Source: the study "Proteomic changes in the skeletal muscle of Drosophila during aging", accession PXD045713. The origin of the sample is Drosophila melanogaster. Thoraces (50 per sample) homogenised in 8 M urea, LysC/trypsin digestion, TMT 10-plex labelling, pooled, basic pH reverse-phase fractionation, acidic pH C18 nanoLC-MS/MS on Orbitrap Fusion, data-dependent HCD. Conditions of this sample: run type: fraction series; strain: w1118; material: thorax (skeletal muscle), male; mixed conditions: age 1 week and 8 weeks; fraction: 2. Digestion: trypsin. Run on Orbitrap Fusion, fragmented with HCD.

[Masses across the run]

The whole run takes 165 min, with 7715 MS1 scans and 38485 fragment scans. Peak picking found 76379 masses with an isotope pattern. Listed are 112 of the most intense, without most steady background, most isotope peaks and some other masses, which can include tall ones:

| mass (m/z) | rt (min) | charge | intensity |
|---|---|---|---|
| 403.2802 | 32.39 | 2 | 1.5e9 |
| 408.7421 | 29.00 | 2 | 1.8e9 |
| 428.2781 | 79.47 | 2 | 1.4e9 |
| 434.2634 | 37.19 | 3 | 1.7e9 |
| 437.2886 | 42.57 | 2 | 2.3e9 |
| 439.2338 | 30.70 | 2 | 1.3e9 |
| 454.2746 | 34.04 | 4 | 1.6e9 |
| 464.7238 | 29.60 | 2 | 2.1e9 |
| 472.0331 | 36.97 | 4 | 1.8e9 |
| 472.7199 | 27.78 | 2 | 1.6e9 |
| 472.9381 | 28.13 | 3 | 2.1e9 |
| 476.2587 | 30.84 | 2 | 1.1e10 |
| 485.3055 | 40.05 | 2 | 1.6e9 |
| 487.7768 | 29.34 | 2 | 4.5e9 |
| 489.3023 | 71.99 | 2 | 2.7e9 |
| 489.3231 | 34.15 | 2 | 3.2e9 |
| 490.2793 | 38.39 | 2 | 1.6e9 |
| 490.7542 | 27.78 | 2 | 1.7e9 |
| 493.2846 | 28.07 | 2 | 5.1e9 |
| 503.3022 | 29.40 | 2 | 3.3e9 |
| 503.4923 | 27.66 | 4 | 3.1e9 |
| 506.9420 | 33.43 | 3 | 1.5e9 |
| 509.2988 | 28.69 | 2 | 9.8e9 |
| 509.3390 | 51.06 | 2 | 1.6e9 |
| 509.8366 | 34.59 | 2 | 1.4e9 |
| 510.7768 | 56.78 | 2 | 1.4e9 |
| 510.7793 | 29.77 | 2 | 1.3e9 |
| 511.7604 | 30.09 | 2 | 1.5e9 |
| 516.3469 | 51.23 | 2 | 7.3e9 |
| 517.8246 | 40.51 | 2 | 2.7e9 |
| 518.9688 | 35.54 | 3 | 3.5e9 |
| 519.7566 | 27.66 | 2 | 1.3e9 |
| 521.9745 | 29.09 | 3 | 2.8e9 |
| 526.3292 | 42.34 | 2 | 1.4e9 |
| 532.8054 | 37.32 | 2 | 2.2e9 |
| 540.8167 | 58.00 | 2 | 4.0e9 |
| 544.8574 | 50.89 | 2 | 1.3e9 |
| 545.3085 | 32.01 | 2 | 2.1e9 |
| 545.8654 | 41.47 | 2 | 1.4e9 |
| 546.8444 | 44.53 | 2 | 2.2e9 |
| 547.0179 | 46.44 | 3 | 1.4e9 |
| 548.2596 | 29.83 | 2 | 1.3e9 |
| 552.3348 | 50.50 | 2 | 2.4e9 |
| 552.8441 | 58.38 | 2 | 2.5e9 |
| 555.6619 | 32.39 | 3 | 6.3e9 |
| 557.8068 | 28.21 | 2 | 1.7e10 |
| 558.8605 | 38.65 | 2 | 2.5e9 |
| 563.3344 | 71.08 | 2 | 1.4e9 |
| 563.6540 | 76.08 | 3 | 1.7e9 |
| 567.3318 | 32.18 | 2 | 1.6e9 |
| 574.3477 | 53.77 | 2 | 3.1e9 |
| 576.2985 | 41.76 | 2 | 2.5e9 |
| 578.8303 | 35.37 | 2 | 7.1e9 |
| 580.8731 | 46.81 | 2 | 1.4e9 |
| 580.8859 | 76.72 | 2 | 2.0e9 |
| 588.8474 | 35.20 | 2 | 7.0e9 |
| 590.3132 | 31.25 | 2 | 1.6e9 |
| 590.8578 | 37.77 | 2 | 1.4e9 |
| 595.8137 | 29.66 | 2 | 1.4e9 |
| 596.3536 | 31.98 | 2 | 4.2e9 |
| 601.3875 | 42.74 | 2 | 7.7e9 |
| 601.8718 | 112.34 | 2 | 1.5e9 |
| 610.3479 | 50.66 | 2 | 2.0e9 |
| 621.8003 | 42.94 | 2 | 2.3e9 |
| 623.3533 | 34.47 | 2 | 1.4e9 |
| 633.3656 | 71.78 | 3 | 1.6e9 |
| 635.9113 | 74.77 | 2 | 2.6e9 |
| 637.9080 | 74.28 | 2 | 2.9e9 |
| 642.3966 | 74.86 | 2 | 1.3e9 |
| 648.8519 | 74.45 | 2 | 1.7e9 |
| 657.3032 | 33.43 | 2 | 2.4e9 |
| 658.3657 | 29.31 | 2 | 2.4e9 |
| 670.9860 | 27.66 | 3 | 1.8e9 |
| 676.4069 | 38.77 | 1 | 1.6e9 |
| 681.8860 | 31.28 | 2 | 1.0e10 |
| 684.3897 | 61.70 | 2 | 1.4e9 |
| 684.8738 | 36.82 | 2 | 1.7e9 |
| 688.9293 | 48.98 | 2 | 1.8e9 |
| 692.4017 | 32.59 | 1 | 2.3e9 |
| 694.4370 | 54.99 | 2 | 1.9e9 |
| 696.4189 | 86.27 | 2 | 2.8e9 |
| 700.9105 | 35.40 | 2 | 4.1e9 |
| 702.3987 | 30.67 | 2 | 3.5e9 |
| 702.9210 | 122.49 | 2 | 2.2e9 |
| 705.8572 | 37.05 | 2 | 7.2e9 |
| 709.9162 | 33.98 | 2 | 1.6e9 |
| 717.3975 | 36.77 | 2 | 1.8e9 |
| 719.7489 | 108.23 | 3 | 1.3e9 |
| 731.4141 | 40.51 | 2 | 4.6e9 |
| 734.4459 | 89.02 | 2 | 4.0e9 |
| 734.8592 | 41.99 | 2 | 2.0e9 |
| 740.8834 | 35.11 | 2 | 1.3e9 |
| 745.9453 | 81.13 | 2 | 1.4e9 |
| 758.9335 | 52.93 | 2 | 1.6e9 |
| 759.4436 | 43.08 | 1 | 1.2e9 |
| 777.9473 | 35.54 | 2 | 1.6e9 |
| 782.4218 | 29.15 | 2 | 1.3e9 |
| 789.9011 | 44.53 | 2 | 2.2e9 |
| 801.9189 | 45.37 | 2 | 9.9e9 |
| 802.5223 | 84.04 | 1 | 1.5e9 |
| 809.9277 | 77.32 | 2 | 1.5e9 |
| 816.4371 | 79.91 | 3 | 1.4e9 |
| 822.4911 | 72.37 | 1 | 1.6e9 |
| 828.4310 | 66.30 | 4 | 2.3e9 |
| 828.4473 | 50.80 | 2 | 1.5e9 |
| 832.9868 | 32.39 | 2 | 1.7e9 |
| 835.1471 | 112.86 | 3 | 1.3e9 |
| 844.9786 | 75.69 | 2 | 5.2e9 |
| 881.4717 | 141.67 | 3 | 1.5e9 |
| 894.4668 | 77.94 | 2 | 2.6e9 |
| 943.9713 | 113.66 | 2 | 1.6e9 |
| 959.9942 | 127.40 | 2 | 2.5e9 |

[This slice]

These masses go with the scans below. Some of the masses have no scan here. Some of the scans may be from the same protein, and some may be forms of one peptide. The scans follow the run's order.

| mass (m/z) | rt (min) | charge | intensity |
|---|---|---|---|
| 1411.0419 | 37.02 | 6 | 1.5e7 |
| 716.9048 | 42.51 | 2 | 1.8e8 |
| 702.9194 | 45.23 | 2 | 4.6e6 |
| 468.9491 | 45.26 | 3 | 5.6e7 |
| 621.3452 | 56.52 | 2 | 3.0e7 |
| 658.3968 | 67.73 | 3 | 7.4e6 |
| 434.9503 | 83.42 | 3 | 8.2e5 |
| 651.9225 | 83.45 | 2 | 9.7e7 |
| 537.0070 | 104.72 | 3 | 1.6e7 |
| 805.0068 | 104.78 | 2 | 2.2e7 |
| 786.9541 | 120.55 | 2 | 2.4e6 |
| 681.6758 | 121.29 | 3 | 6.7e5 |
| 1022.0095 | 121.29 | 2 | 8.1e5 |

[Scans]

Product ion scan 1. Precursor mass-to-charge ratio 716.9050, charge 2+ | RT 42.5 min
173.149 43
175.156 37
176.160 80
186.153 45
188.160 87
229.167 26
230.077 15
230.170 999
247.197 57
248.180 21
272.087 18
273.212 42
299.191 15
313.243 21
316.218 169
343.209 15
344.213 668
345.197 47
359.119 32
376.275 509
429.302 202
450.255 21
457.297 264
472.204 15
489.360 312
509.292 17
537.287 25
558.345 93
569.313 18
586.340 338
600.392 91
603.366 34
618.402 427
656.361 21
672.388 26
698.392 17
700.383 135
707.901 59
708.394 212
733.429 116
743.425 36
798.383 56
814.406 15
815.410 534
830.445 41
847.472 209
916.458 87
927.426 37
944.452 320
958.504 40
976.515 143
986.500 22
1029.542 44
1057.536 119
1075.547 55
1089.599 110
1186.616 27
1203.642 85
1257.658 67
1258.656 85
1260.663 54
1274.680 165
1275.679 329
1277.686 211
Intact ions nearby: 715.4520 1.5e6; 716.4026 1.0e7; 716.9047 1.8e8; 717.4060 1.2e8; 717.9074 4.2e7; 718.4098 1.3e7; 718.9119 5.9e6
First choice: [TMT6plex]-NLENDELK[TMT6plex]
Confidence in the match: very strong
Protein: Serine protease inhibitor 27A (Spn27A, Q9V3N1)
Identified fragments: 230.17 = whole tag | 344.21 = b1 | 815.41 = b5 | 376.28 = y1 | 618.40 = y3 | 586.34 = b3 | 944.45 = b6 | 489.36 = y2 | 457.30 = b2 | 708.39 = precursor-NH3²⁺ | 847.47 = y5 | 429.30 = a2 | 316.22 = a1 | 976.52 = y6 | 700.38 = b4 | 1057.54 = b7 | 733.43 = y4 | 1089.60 = y7 | 558.35 = a3 | 600.39 = y3-H2O | 916.46 = a6 | 707.90 = precursor-H2O²⁺ | 798.38 = b5-NH3 | 1029.54 = a7 | 830.45 = y5-NH3 | 958.50 = y6-H2O | 927.43 = b6-NH3 | 359.12 = internal END | 672.39 = a4 | 569.31 = b3-NH3 | 472.20 = internal LEND | 230.08 = internal ND

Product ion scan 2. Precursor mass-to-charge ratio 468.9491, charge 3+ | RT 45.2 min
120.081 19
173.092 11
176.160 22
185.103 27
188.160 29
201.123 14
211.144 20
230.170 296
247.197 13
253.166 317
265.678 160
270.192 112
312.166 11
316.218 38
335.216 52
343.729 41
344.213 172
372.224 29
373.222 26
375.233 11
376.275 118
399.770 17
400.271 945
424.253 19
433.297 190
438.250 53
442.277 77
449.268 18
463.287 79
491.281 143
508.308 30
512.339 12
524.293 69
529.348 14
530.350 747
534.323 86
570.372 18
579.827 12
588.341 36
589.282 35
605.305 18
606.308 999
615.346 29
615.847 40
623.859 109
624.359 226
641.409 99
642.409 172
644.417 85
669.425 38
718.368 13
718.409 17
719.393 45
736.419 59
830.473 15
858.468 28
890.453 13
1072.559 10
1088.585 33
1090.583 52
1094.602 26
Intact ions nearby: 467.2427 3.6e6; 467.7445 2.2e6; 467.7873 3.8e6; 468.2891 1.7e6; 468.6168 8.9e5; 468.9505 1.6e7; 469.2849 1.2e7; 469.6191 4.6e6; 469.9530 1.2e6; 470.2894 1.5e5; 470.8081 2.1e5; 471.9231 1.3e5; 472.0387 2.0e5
First choice: [TMT6plex]-NFDLRPGK[TMT6plex]
Confidence in the match: very strong
Protein: S-adenosylmethionine synthase (Sams, P40320)
Identified fragments: 606.31 = b3 | 400.27 = y5²⁺ | 530.35 = y3 | 230.17 = whole tag | 433.30 = y2 | 344.21 = b1 | 265.68 = y3²⁺ | 491.28 = b2 | 376.28 = y1 | 270.19 = internal LR | 463.29 = a2 | 438.25 = b5²⁺ | 335.22 = y4-NH3²⁺ | 719.39 = b4 | 343.73 = y4²⁺ | 316.22 = a1 | 669.43 = y4-NH3 | 589.28 = b3-NH3 | 858.47 = b5-NH3 | 120.08 = Imm-F | 449.27 = y6-NH3²⁺ | 512.34 = y3-H2O

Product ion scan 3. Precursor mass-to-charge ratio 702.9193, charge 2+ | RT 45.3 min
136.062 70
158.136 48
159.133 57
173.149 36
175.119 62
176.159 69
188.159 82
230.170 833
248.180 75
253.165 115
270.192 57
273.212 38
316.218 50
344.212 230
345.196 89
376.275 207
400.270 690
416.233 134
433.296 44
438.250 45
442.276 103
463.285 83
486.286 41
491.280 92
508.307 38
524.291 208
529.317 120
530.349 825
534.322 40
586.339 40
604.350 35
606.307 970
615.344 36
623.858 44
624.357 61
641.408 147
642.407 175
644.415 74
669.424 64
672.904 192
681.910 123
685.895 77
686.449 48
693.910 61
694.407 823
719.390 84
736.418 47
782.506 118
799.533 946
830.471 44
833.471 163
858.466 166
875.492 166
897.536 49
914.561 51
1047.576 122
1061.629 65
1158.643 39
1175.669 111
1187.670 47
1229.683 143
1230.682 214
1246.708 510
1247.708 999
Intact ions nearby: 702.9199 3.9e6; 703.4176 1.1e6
The same neutral mass as scan 2, at another charge and at about the same time. Shared peaks include that scan's b2, b3, b4, b5²⁺, y1, y2, y3 and y5²⁺.
First choice: [TMT6plex]-NFDLRPGK[TMT6plex]
Confidence in the match: very strong
Protein: S-adenosylmethionine synthase (Sams, P40320)
Identified fragments: 606.31 = b3 | 799.53 = y5 | 230.17 = whole tag | 530.35 = y3 | 694.41 = precursor-NH3²⁺ | 400.27 = y5²⁺ | 344.21 = b1 | 376.28 = y1 | 858.47 = b5-NH3 | 875.49 = b5 | 782.51 = y5-NH3 | 491.28 = b2 | 719.39 = b4 | 463.29 = a2 | 1061.63 = y7 | 669.42 = y4-NH3 | 693.91 = precursor-H2O²⁺ | 270.19 = internal LR | 914.56 = y6 | 316.22 = a1 | 897.54 = y6-NH3 | 686.45 = y4 | 438.25 = b5²⁺ | 433.30 = y2

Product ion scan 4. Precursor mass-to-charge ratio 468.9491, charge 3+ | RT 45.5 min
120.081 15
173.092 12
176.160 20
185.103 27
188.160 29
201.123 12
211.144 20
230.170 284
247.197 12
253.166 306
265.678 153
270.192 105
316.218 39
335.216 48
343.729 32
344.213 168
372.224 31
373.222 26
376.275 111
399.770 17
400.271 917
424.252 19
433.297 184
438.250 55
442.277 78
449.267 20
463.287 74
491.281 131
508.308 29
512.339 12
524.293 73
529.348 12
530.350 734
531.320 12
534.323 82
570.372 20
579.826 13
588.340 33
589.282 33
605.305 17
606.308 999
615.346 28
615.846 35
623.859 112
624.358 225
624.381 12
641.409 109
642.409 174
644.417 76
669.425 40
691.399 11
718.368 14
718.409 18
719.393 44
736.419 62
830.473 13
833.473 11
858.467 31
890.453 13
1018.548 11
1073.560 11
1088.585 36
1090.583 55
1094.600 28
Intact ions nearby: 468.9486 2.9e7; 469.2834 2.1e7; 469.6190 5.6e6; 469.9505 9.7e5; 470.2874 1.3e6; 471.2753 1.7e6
Same precursor as scan 2 and at about the same time. Shared peaks include scan 2's b4, b5²⁺, y1, y2, y3, y3²⁺, y4²⁺ and y5²⁺.
First choice: [TMT6plex]-NFDLRPGK[TMT6plex]
Confidence in the match: very strong
Protein: S-adenosylmethionine synthase (Sams, P40320)
Identified fragments: 606.31 = b3 | 400.27 = y5²⁺ | 530.35 = y3 | 230.17 = whole tag | 433.30 = y2 | 344.21 = b1 | 265.68 = y3²⁺ | 491.28 = b2 | 376.28 = y1 | 270.19 = internal LR | 463.29 = a2 | 438.25 = b5²⁺ | 335.22 = y4-NH3²⁺ | 719.39 = b4 | 669.43 = y4-NH3 | 316.22 = a1 | 589.28 = b3-NH3 | 343.73 = y4²⁺ | 858.47 = b5-NH3 | 449.27 = y6-NH3²⁺ | 120.08 = Imm-F | 512.34 = y3-H2O | 531.32 = y7²⁺ | 691.40 = a4

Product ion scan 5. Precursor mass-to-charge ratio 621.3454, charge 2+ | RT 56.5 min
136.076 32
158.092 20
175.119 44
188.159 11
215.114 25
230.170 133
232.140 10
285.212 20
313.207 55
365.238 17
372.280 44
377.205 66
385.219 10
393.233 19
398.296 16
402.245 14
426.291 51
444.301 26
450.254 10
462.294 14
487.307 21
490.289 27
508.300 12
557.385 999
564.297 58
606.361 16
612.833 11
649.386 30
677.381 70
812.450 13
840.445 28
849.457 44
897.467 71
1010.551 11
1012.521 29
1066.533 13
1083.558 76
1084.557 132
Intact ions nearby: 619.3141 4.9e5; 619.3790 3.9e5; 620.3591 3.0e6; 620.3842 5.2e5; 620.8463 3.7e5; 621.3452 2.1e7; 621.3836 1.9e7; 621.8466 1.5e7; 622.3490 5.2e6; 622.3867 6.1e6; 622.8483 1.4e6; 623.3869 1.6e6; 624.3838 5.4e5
First choice: [TMT6plex]-YGNLYGLGR
Confidence in the match: very strong
Protein: Alpha-aminoadipic semialdehyde synthase, mitochondrial (BEST:CK02318, Q6NP53)
Identified fragments: 230.17 = whole tag | 897.47 = b6 | 677.38 = b4 | 564.30 = b3 | 175.12 = y1 | 849.46 = y8 | 136.08 = Imm-Y | 649.39 = a4 | 840.45 = b5 | 215.11 = y2-NH3 | 158.09 = y1-NH3 | 393.23 = b1 | 365.24 = a1 | 402.25 = y4 | 812.45 = a5 | 1010.55 = b7 | 612.83 = precursor-NH3²⁺ | 450.25 = b2 | 385.22 = y4-NH3 | 232.14 = y2

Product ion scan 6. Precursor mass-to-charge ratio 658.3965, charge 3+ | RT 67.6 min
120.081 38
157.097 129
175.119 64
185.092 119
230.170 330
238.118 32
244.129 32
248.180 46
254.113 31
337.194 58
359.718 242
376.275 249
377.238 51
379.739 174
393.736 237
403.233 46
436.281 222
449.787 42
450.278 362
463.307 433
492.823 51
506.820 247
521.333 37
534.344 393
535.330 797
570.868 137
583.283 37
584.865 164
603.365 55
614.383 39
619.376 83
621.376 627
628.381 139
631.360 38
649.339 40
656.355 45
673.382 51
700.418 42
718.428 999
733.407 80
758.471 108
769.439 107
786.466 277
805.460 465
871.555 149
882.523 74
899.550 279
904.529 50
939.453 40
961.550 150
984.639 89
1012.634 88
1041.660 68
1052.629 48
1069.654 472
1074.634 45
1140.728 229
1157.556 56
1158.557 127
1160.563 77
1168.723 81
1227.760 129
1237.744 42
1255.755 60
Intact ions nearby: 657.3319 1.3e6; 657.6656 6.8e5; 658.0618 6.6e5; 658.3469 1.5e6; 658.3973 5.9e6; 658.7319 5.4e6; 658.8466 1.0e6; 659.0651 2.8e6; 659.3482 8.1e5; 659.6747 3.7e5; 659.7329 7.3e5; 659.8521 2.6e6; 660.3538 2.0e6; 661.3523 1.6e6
First choice: [TMT6plex]-REASLILGVSPSASK[TMT6plex]
Confidence in the match: very strong
Protein: Mitochondrial import inner membrane translocase subunit TIM14 (Tim14, Q9VTJ8)
Identified fragments: 718.43 = y5 | 535.33 = b8²⁺ | 621.38 = y4 | 1069.65 = b8 | 805.46 = y6 | 463.31 = y2 | 534.34 = y3 | 450.28 = b6²⁺ | 230.17 = whole tag | 899.55 = b6 | 786.47 = b5 | 376.28 = y1 | 506.82 = b7²⁺ | 359.72 = y5²⁺ | 393.74 = b5²⁺ | 1140.73 = a9 | 584.87 = b9²⁺ | 961.55 = y8 | 871.56 = a6 | 628.38 = b10²⁺ | 157.10 = internal GV | 1227.76 = a10 | 185.09 = internal SP | 758.47 = a5 | 769.44 = b5-NH3 | 984.64 = a7 | 1012.63 = b7 | 619.38 = b10-H2O²⁺ | 1168.72 = b9 | 882.52 = b6-NH3 | 1041.66 = a8 | 1255.76 = b10 | 337.19 = b4²⁺ | 603.37 = y4-H2O | 673.38 = b4 | 904.53 = y7 | 1052.63 = b8-NH3 | 403.23 = y6²⁺ | 656.36 = b4-NH3 | 1074.63 = y9 | 700.42 = y5-H2O | 1237.74 = b10-H2O | 244.13 = internal GVS

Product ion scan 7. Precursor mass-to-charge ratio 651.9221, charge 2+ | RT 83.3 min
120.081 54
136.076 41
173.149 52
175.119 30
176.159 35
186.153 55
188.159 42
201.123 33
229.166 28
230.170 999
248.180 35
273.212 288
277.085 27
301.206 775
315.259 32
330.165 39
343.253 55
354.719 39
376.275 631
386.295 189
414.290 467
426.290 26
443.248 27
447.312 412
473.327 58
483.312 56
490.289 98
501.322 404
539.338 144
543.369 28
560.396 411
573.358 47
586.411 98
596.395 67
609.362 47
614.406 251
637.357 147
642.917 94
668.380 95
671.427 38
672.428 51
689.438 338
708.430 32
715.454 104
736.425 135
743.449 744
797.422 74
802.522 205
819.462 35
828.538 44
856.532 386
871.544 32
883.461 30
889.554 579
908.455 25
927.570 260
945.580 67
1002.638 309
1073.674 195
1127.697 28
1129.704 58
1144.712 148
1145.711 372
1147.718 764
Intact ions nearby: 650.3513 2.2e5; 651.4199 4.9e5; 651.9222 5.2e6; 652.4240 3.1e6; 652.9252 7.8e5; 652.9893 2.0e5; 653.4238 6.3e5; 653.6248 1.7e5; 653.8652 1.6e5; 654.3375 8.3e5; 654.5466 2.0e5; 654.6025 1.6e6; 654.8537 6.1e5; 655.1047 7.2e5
First choice: [TMT6plex]-AISLELAK[TMT6plex]
Confidence in the match: very strong
Protein: Short-chain dehydrogenase/reductase 3 (Dmel\CG13833, Q9VCS2)
Identified fragments: 230.17 = whole tag | 301.21 = b1 | 743.45 = b5 | 376.28 = y1 | 889.55 = y6 | 414.29 = b2 | 447.31 = y2 | 560.40 = y3 | 501.32 = b3 | 856.53 = b6 | 689.44 = y4 | 1002.64 = y7 | 273.21 = a1 | 927.57 = b7 | 614.41 = b4 | 802.52 = y5 | 386.30 = a2 | 715.45 = a5 | 586.41 = a4 | 642.92 = precursor-H2O²⁺ | 596.40 = b4-H2O | 473.33 = a3 | 483.31 = b3-H2O | 828.54 = a6 | 330.17 = internal SLE | 671.43 = y4-H2O | 201.12 = internal IS | 871.54 = y6-H2O | 543.37 = y3-NH3 | 443.25 = internal ISLE

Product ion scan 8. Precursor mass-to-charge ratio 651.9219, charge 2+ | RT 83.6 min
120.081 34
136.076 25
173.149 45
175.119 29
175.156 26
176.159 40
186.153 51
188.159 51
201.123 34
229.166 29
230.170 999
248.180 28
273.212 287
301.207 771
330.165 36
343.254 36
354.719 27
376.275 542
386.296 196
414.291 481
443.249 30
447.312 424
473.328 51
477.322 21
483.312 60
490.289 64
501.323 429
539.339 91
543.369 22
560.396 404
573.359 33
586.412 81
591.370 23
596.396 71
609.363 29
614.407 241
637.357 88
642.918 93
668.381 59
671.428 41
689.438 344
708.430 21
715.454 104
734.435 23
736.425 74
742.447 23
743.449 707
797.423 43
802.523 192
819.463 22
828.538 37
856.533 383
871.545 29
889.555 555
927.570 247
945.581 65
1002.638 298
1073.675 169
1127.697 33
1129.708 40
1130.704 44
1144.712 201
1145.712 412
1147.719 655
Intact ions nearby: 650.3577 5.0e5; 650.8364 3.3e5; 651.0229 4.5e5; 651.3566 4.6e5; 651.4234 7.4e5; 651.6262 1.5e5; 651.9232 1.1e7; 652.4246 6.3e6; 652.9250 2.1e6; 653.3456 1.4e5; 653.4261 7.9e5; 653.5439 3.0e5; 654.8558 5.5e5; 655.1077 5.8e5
Same precursor as scan 7 and at about the same time. Shared peaks include scan 7's b7, y1, y2, y3, y4, y5, y6 and y7.
First choice: [TMT6plex]-AISLELAK[TMT6plex]
Confidence in the match: very strong
Protein: Short-chain dehydrogenase/reductase 3 (Dmel\CG13833, Q9VCS2)
Identified fragments: 230.17 = whole tag | 301.21 = b1 | 743.45 = b5 | 889.56 = y6 | 376.28 = y1 | 414.29 = b2 | 501.32 = b3 | 447.31 = y2 | 560.40 = y3 | 856.53 = b6 | 689.44 = y4 | 1002.64 = y7 | 273.21 = a1 | 927.57 = b7 | 614.41 = b4 | 386.30 = a2 | 802.52 = y5 | 715.45 = a5 | 642.92 = precursor-H2O²⁺ | 586.41 = a4 | 596.40 = b4-H2O | 483.31 = b3-H2O | 473.33 = a3 | 671.43 = y4-H2O | 828.54 = a6 | 330.17 = internal SLE | 201.12 = internal IS | 443.25 = internal ISLE | 871.55 = y6-H2O | 543.37 = y3-NH3

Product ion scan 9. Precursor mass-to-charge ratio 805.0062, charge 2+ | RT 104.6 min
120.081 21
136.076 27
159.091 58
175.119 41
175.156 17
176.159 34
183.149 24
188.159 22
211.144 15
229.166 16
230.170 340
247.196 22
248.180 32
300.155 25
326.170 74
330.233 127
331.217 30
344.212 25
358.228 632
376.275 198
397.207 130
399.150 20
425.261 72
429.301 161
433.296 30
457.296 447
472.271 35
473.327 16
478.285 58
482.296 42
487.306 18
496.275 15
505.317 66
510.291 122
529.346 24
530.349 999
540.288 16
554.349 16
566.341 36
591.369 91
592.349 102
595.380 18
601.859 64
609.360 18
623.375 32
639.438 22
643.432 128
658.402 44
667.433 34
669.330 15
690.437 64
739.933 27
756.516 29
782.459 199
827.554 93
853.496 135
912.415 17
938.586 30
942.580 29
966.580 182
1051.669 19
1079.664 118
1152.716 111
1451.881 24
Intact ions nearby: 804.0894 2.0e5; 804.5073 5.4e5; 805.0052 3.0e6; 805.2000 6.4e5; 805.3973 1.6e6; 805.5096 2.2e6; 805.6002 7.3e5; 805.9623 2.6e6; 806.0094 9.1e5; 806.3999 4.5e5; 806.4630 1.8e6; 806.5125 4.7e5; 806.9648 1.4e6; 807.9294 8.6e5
First choice: [TMT6plex]-QVPIDALIPGK[TMT6plex]
Confidence in the match: very strong
Protein: Alpha-aminoadipic semialdehyde synthase, mitochondrial (BEST:CK02318, Q6NP53)
Identified fragments: 530.35 = y3 | 358.23 = b1 | 457.30 = b2 | 230.17 = whole tag | 782.46 = b5 | 376.28 = y1 | 966.58 = b7 | 429.30 = a2 | 853.50 = b6 | 397.21 = internal PIDA | 643.43 = y4 | 330.23 = a1 | 510.29 = internal PIDAL | 1079.66 = b8 | 1152.72 = y9 | 827.55 = y6 | 326.17 = internal PID | 667.43 = b4 | 623.38 = internal PIDALI | 938.59 = a7 | 433.30 = y2 | 756.52 = y5 | 942.58 = y7 | 300.16 = internal IDA | 183.15 = internal PI-CO | 639.44 = a4 | 1051.67 = a8 | 554.35 = b3 | 211.14 = internal PI

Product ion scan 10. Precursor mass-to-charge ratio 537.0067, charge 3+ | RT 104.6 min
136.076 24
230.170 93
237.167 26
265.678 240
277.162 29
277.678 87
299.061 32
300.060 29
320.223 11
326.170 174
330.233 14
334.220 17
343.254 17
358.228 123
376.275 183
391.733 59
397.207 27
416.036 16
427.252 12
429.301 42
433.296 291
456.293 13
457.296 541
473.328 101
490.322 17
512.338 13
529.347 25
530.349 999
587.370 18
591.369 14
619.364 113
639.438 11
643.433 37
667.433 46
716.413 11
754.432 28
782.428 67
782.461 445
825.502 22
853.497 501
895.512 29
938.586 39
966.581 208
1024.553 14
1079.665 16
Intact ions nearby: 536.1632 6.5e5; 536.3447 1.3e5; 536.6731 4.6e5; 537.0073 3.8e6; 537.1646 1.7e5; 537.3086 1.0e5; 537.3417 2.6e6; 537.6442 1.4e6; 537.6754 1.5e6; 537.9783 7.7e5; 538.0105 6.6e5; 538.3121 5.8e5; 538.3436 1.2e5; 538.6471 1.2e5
The same neutral mass as scan 9, at another charge and at about the same time. Recurring here: scan 9's b5, b6, b7, b8, y1, y2, y3 and y4.
First choice: [TMT6plex]-QVPIDALIPGK[TMT6plex]
Confidence in the match: very strong
Protein: Alpha-aminoadipic semialdehyde synthase, mitochondrial (BEST:CK02318, Q6NP53)
Identified fragments: 530.35 = y3 | 457.30 = b2 | 853.50 = b6 | 782.46 = b5 | 433.30 = y2 | 265.68 = y3²⁺ | 966.58 = b7 | 376.28 = y1 | 326.17 = internal PID | 358.23 = b1 | 230.17 = whole tag | 667.43 = b4 | 429.30 = a2 | 938.59 = a7 | 643.43 = y4 | 397.21 = internal PIDA | 825.50 = a6 | 1079.67 = b8 | 330.23 = a1 | 512.34 = y3-H2O | 639.44 = a4

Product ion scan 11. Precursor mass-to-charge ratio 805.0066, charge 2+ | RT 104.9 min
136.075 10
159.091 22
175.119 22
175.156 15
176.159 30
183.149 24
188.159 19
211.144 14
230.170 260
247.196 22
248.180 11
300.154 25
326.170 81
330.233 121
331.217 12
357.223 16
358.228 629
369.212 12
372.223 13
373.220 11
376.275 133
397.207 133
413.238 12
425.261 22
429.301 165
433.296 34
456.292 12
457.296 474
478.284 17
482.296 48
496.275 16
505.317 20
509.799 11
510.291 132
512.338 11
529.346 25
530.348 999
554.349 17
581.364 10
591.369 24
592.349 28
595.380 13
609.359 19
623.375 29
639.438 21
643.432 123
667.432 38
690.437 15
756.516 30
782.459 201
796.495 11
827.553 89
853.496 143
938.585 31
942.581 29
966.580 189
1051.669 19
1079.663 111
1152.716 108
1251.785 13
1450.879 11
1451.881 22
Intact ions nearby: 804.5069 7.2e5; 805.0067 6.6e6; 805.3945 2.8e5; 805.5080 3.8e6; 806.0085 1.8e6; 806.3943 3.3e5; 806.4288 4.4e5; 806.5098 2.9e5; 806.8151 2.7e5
Same neutral mass as scan 10, at another charge and at about the same time. Recurring here: that scan's b5, b6, b7, b8, y1, y2, y3 and y4.
First choice: [TMT6plex]-QVPIDALIPGK[TMT6plex]
Confidence in the match: very strong
Protein: Alpha-aminoadipic semialdehyde synthase, mitochondrial (BEST:CK02318, Q6NP53)
Identified fragments: 530.35 = y3 | 358.23 = b1 | 457.30 = b2 | 230.17 = whole tag | 782.46 = b5 | 966.58 = b7 | 429.30 = a2 | 853.50 = b6 | 397.21 = internal PIDA | 376.28 = y1 | 510.29 = internal PIDAL | 643.43 = y4 | 330.23 = a1 | 1079.66 = b8 | 1152.72 = y9 | 827.55 = y6 | 326.17 = internal PID | 667.43 = b4 | 433.30 = y2 | 938.59 = a7 | 756.52 = y5 | 942.58 = y7 | 623.38 = internal PIDALI | 300.15 = internal IDA | 183.15 = internal PI-CO | 639.44 = a4 | 1051.67 = a8 | 554.35 = b3 | 211.14 = internal PI | 1251.79 = y10 | 413.24 = internal IDAL | 512.34 = y3-H2O | 796.50 = precursor-NH3²⁺

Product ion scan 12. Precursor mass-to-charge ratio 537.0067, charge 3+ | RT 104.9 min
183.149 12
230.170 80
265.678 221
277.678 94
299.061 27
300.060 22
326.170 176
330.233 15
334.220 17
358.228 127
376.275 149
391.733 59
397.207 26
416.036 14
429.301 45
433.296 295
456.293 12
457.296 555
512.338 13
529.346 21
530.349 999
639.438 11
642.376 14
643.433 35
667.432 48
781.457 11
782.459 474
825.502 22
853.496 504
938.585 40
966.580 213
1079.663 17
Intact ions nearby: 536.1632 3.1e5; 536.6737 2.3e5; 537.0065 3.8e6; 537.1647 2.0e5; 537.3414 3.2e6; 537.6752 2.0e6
The same precursor as scan 10 and at about the same time. The peaks in common include scan 10's b6, b7, b8, y1, y2, y3, y3²⁺ and y4.
First choice: [TMT6plex]-QVPIDALIPGK[TMT6plex]
Confidence in the match: very strong
Protein: Alpha-aminoadipic semialdehyde synthase, mitochondrial (BEST:CK02318, Q6NP53)
Identified fragments: 530.35 = y3 | 457.30 = b2 | 853.50 = b6 | 782.46 = b5 | 433.30 = y2 | 265.68 = y3²⁺ | 966.58 = b7 | 326.17 = internal PID | 376.28 = y1 | 358.23 = b1 | 230.17 = whole tag | 667.43 = b4 | 429.30 = a2 | 938.59 = a7 | 643.43 = y4 | 397.21 = internal PIDA | 825.50 = a6 | 1079.66 = b8 | 330.23 = a1 | 512.34 = y3-H2O | 639.44 = a4

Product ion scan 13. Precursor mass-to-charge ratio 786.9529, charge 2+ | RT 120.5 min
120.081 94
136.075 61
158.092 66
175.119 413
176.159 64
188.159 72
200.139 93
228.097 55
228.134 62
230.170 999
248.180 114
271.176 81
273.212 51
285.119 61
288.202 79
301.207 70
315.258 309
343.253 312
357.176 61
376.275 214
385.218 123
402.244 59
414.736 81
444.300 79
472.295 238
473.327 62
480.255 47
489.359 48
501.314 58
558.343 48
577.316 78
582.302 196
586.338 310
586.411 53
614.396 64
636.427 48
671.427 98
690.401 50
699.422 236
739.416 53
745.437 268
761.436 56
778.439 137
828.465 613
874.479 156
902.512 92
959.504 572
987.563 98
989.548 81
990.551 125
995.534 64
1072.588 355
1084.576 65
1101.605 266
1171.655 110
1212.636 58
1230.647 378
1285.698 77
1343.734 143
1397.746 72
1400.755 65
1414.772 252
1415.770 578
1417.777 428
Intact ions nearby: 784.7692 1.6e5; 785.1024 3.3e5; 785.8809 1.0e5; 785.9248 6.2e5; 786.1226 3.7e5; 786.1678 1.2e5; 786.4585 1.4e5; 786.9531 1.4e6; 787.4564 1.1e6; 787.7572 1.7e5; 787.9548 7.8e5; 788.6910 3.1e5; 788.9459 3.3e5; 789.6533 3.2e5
First choice: [TMT6plex]-IENIEMLVNLR
Confidence in the match: very strong
Protein: Dynein axonemal assembly factor 1 homolog (sds22, Q9U3W5)
Identified fragments: 230.17 = whole tag | 828.47 = b5 | 959.50 = b6 | 175.12 = y1 | 1230.65 = y10 | 1072.59 = b7 | 343.25 = b1 | 586.34 = b3 | 315.26 = a1 | 745.44 = y6 | 1101.61 = y9 | 472.30 = b2 | 699.42 = b4 | 874.48 = y7 | 778.44 = precursor-NH3²⁺ | 385.22 = y3-NH3 | 1171.66 = b8 | 987.56 = y8 | 671.43 = a4 | 200.14 = internal NI-CO | 271.18 = y2-NH3 | 444.30 = a2 | 288.20 = y2 | 1285.70 = b9 | 158.09 = y1-NH3 | 1084.58 = y9-NH3 | 614.40 = y5 | 228.13 = internal NI | 357.18 = internal ENI | 402.24 = y3 | 501.31 = y4 | 1212.64 = y10-H2O | 558.34 = a3

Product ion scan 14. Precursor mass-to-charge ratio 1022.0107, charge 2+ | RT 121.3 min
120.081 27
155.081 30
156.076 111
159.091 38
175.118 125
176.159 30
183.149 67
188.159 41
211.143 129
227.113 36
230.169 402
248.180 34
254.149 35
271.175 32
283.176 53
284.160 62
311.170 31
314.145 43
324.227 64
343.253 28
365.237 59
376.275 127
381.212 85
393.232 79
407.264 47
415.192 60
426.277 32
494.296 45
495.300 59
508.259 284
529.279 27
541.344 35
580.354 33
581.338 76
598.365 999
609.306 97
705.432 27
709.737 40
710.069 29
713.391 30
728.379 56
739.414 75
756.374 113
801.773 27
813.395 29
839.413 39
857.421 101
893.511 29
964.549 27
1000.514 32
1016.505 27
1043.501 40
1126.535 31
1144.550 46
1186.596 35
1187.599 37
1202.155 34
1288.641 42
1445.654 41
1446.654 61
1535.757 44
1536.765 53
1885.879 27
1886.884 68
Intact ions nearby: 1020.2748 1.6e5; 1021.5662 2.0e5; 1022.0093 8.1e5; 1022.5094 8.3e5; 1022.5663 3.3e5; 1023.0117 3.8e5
First choice: [TMT6plex]-YDTFTWTWDGPGVLR
Confidence in the match: very strong
Protein: Lysophosphatidylcholine acyltransferase (LPCAT, Q0KHU5)
Identified fragments: 598.37 = y6 | 230.17 = whole tag | 508.26 = b2 | 175.12 = y1 | 756.37 = b4 | 857.42 = b5 | 609.31 = b3 | 393.23 = b1 | 581.34 = y6-NH3 | 1446.65 = b9 13C | 365.24 = a1 | 728.38 = a4 | 1536.77 = y13 13C | 1144.55 = b7 | 1535.76 = y13 | 1445.65 = b9 | 1043.50 = b6 | 839.41 = b5-H2O | 159.09 = Imm-W | 1187.60 = y10 13C | 254.15 = internal PGV | 541.34 = y5 | 1186.60 = y10 | 426.28 = y4-H2O | 1000.51 = y9 | 271.18 = y2-NH3 | 1126.54 = b7-H2O | 311.17 = internal GPGV | 155.08 = internal GP | 713.39 = y7 | 120.08 = Imm-F

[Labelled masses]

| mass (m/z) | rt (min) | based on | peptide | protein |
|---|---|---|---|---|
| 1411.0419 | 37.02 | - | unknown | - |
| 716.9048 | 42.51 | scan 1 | [TMT6plex]-NLENDELK[TMT6plex] | Spn27A |
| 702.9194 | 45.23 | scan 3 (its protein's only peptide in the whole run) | [TMT6plex]-NFDLRPGK[TMT6plex] | Sams (rests on one peptide) |
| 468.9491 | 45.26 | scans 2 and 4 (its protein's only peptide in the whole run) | [TMT6plex]-NFDLRPGK[TMT6plex] | Sams (rests on one peptide) |
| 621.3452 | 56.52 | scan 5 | [TMT6plex]-YGNLYGLGR | Alpha-aminoadipic semialdehyde synthase, mitochondrial (Q6NP53) |
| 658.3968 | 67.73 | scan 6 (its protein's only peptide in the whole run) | [TMT6plex]-REASLILGVSPSASK[TMT6plex] | Tim14 (rests on one peptide) |
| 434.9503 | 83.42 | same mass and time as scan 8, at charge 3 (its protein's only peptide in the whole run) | [TMT6plex]-AISLELAK[TMT6plex] | Short-chain dehydrogenase/reductase 3 (Q9VCS2) (rests on one peptide) |
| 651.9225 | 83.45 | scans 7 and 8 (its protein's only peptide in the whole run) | [TMT6plex]-AISLELAK[TMT6plex] | Short-chain dehydrogenase/reductase 3 (Q9VCS2) (rests on one peptide) |
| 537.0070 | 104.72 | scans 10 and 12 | [TMT6plex]-QVPIDALIPGK[TMT6plex] | Alpha-aminoadipic semialdehyde synthase, mitochondrial (Q6NP53) |
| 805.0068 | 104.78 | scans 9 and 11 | [TMT6plex]-QVPIDALIPGK[TMT6plex] | Alpha-aminoadipic semialdehyde synthase, mitochondrial (Q6NP53) |
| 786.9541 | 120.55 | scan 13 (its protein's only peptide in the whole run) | [TMT6plex]-IENIEMLVNLR | sds22 (rests on one peptide) |
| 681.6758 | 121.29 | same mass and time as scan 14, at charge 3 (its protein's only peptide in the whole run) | [TMT6plex]-YDTFTWTWDGPGVLR | LPCAT (rests on one peptide) |
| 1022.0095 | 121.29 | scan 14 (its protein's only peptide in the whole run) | [TMT6plex]-YDTFTWTWDGPGVLR | LPCAT (rests on one peptide) |

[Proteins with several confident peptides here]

- Scans 5, 9, 10, 11 and 12: 2 peptides of Alpha-aminoadipic semialdehyde synthase, mitochondrial (BEST:CK02318, Q6NP53). These scans cover residues 128-138 and 748-756 of its 964 residues.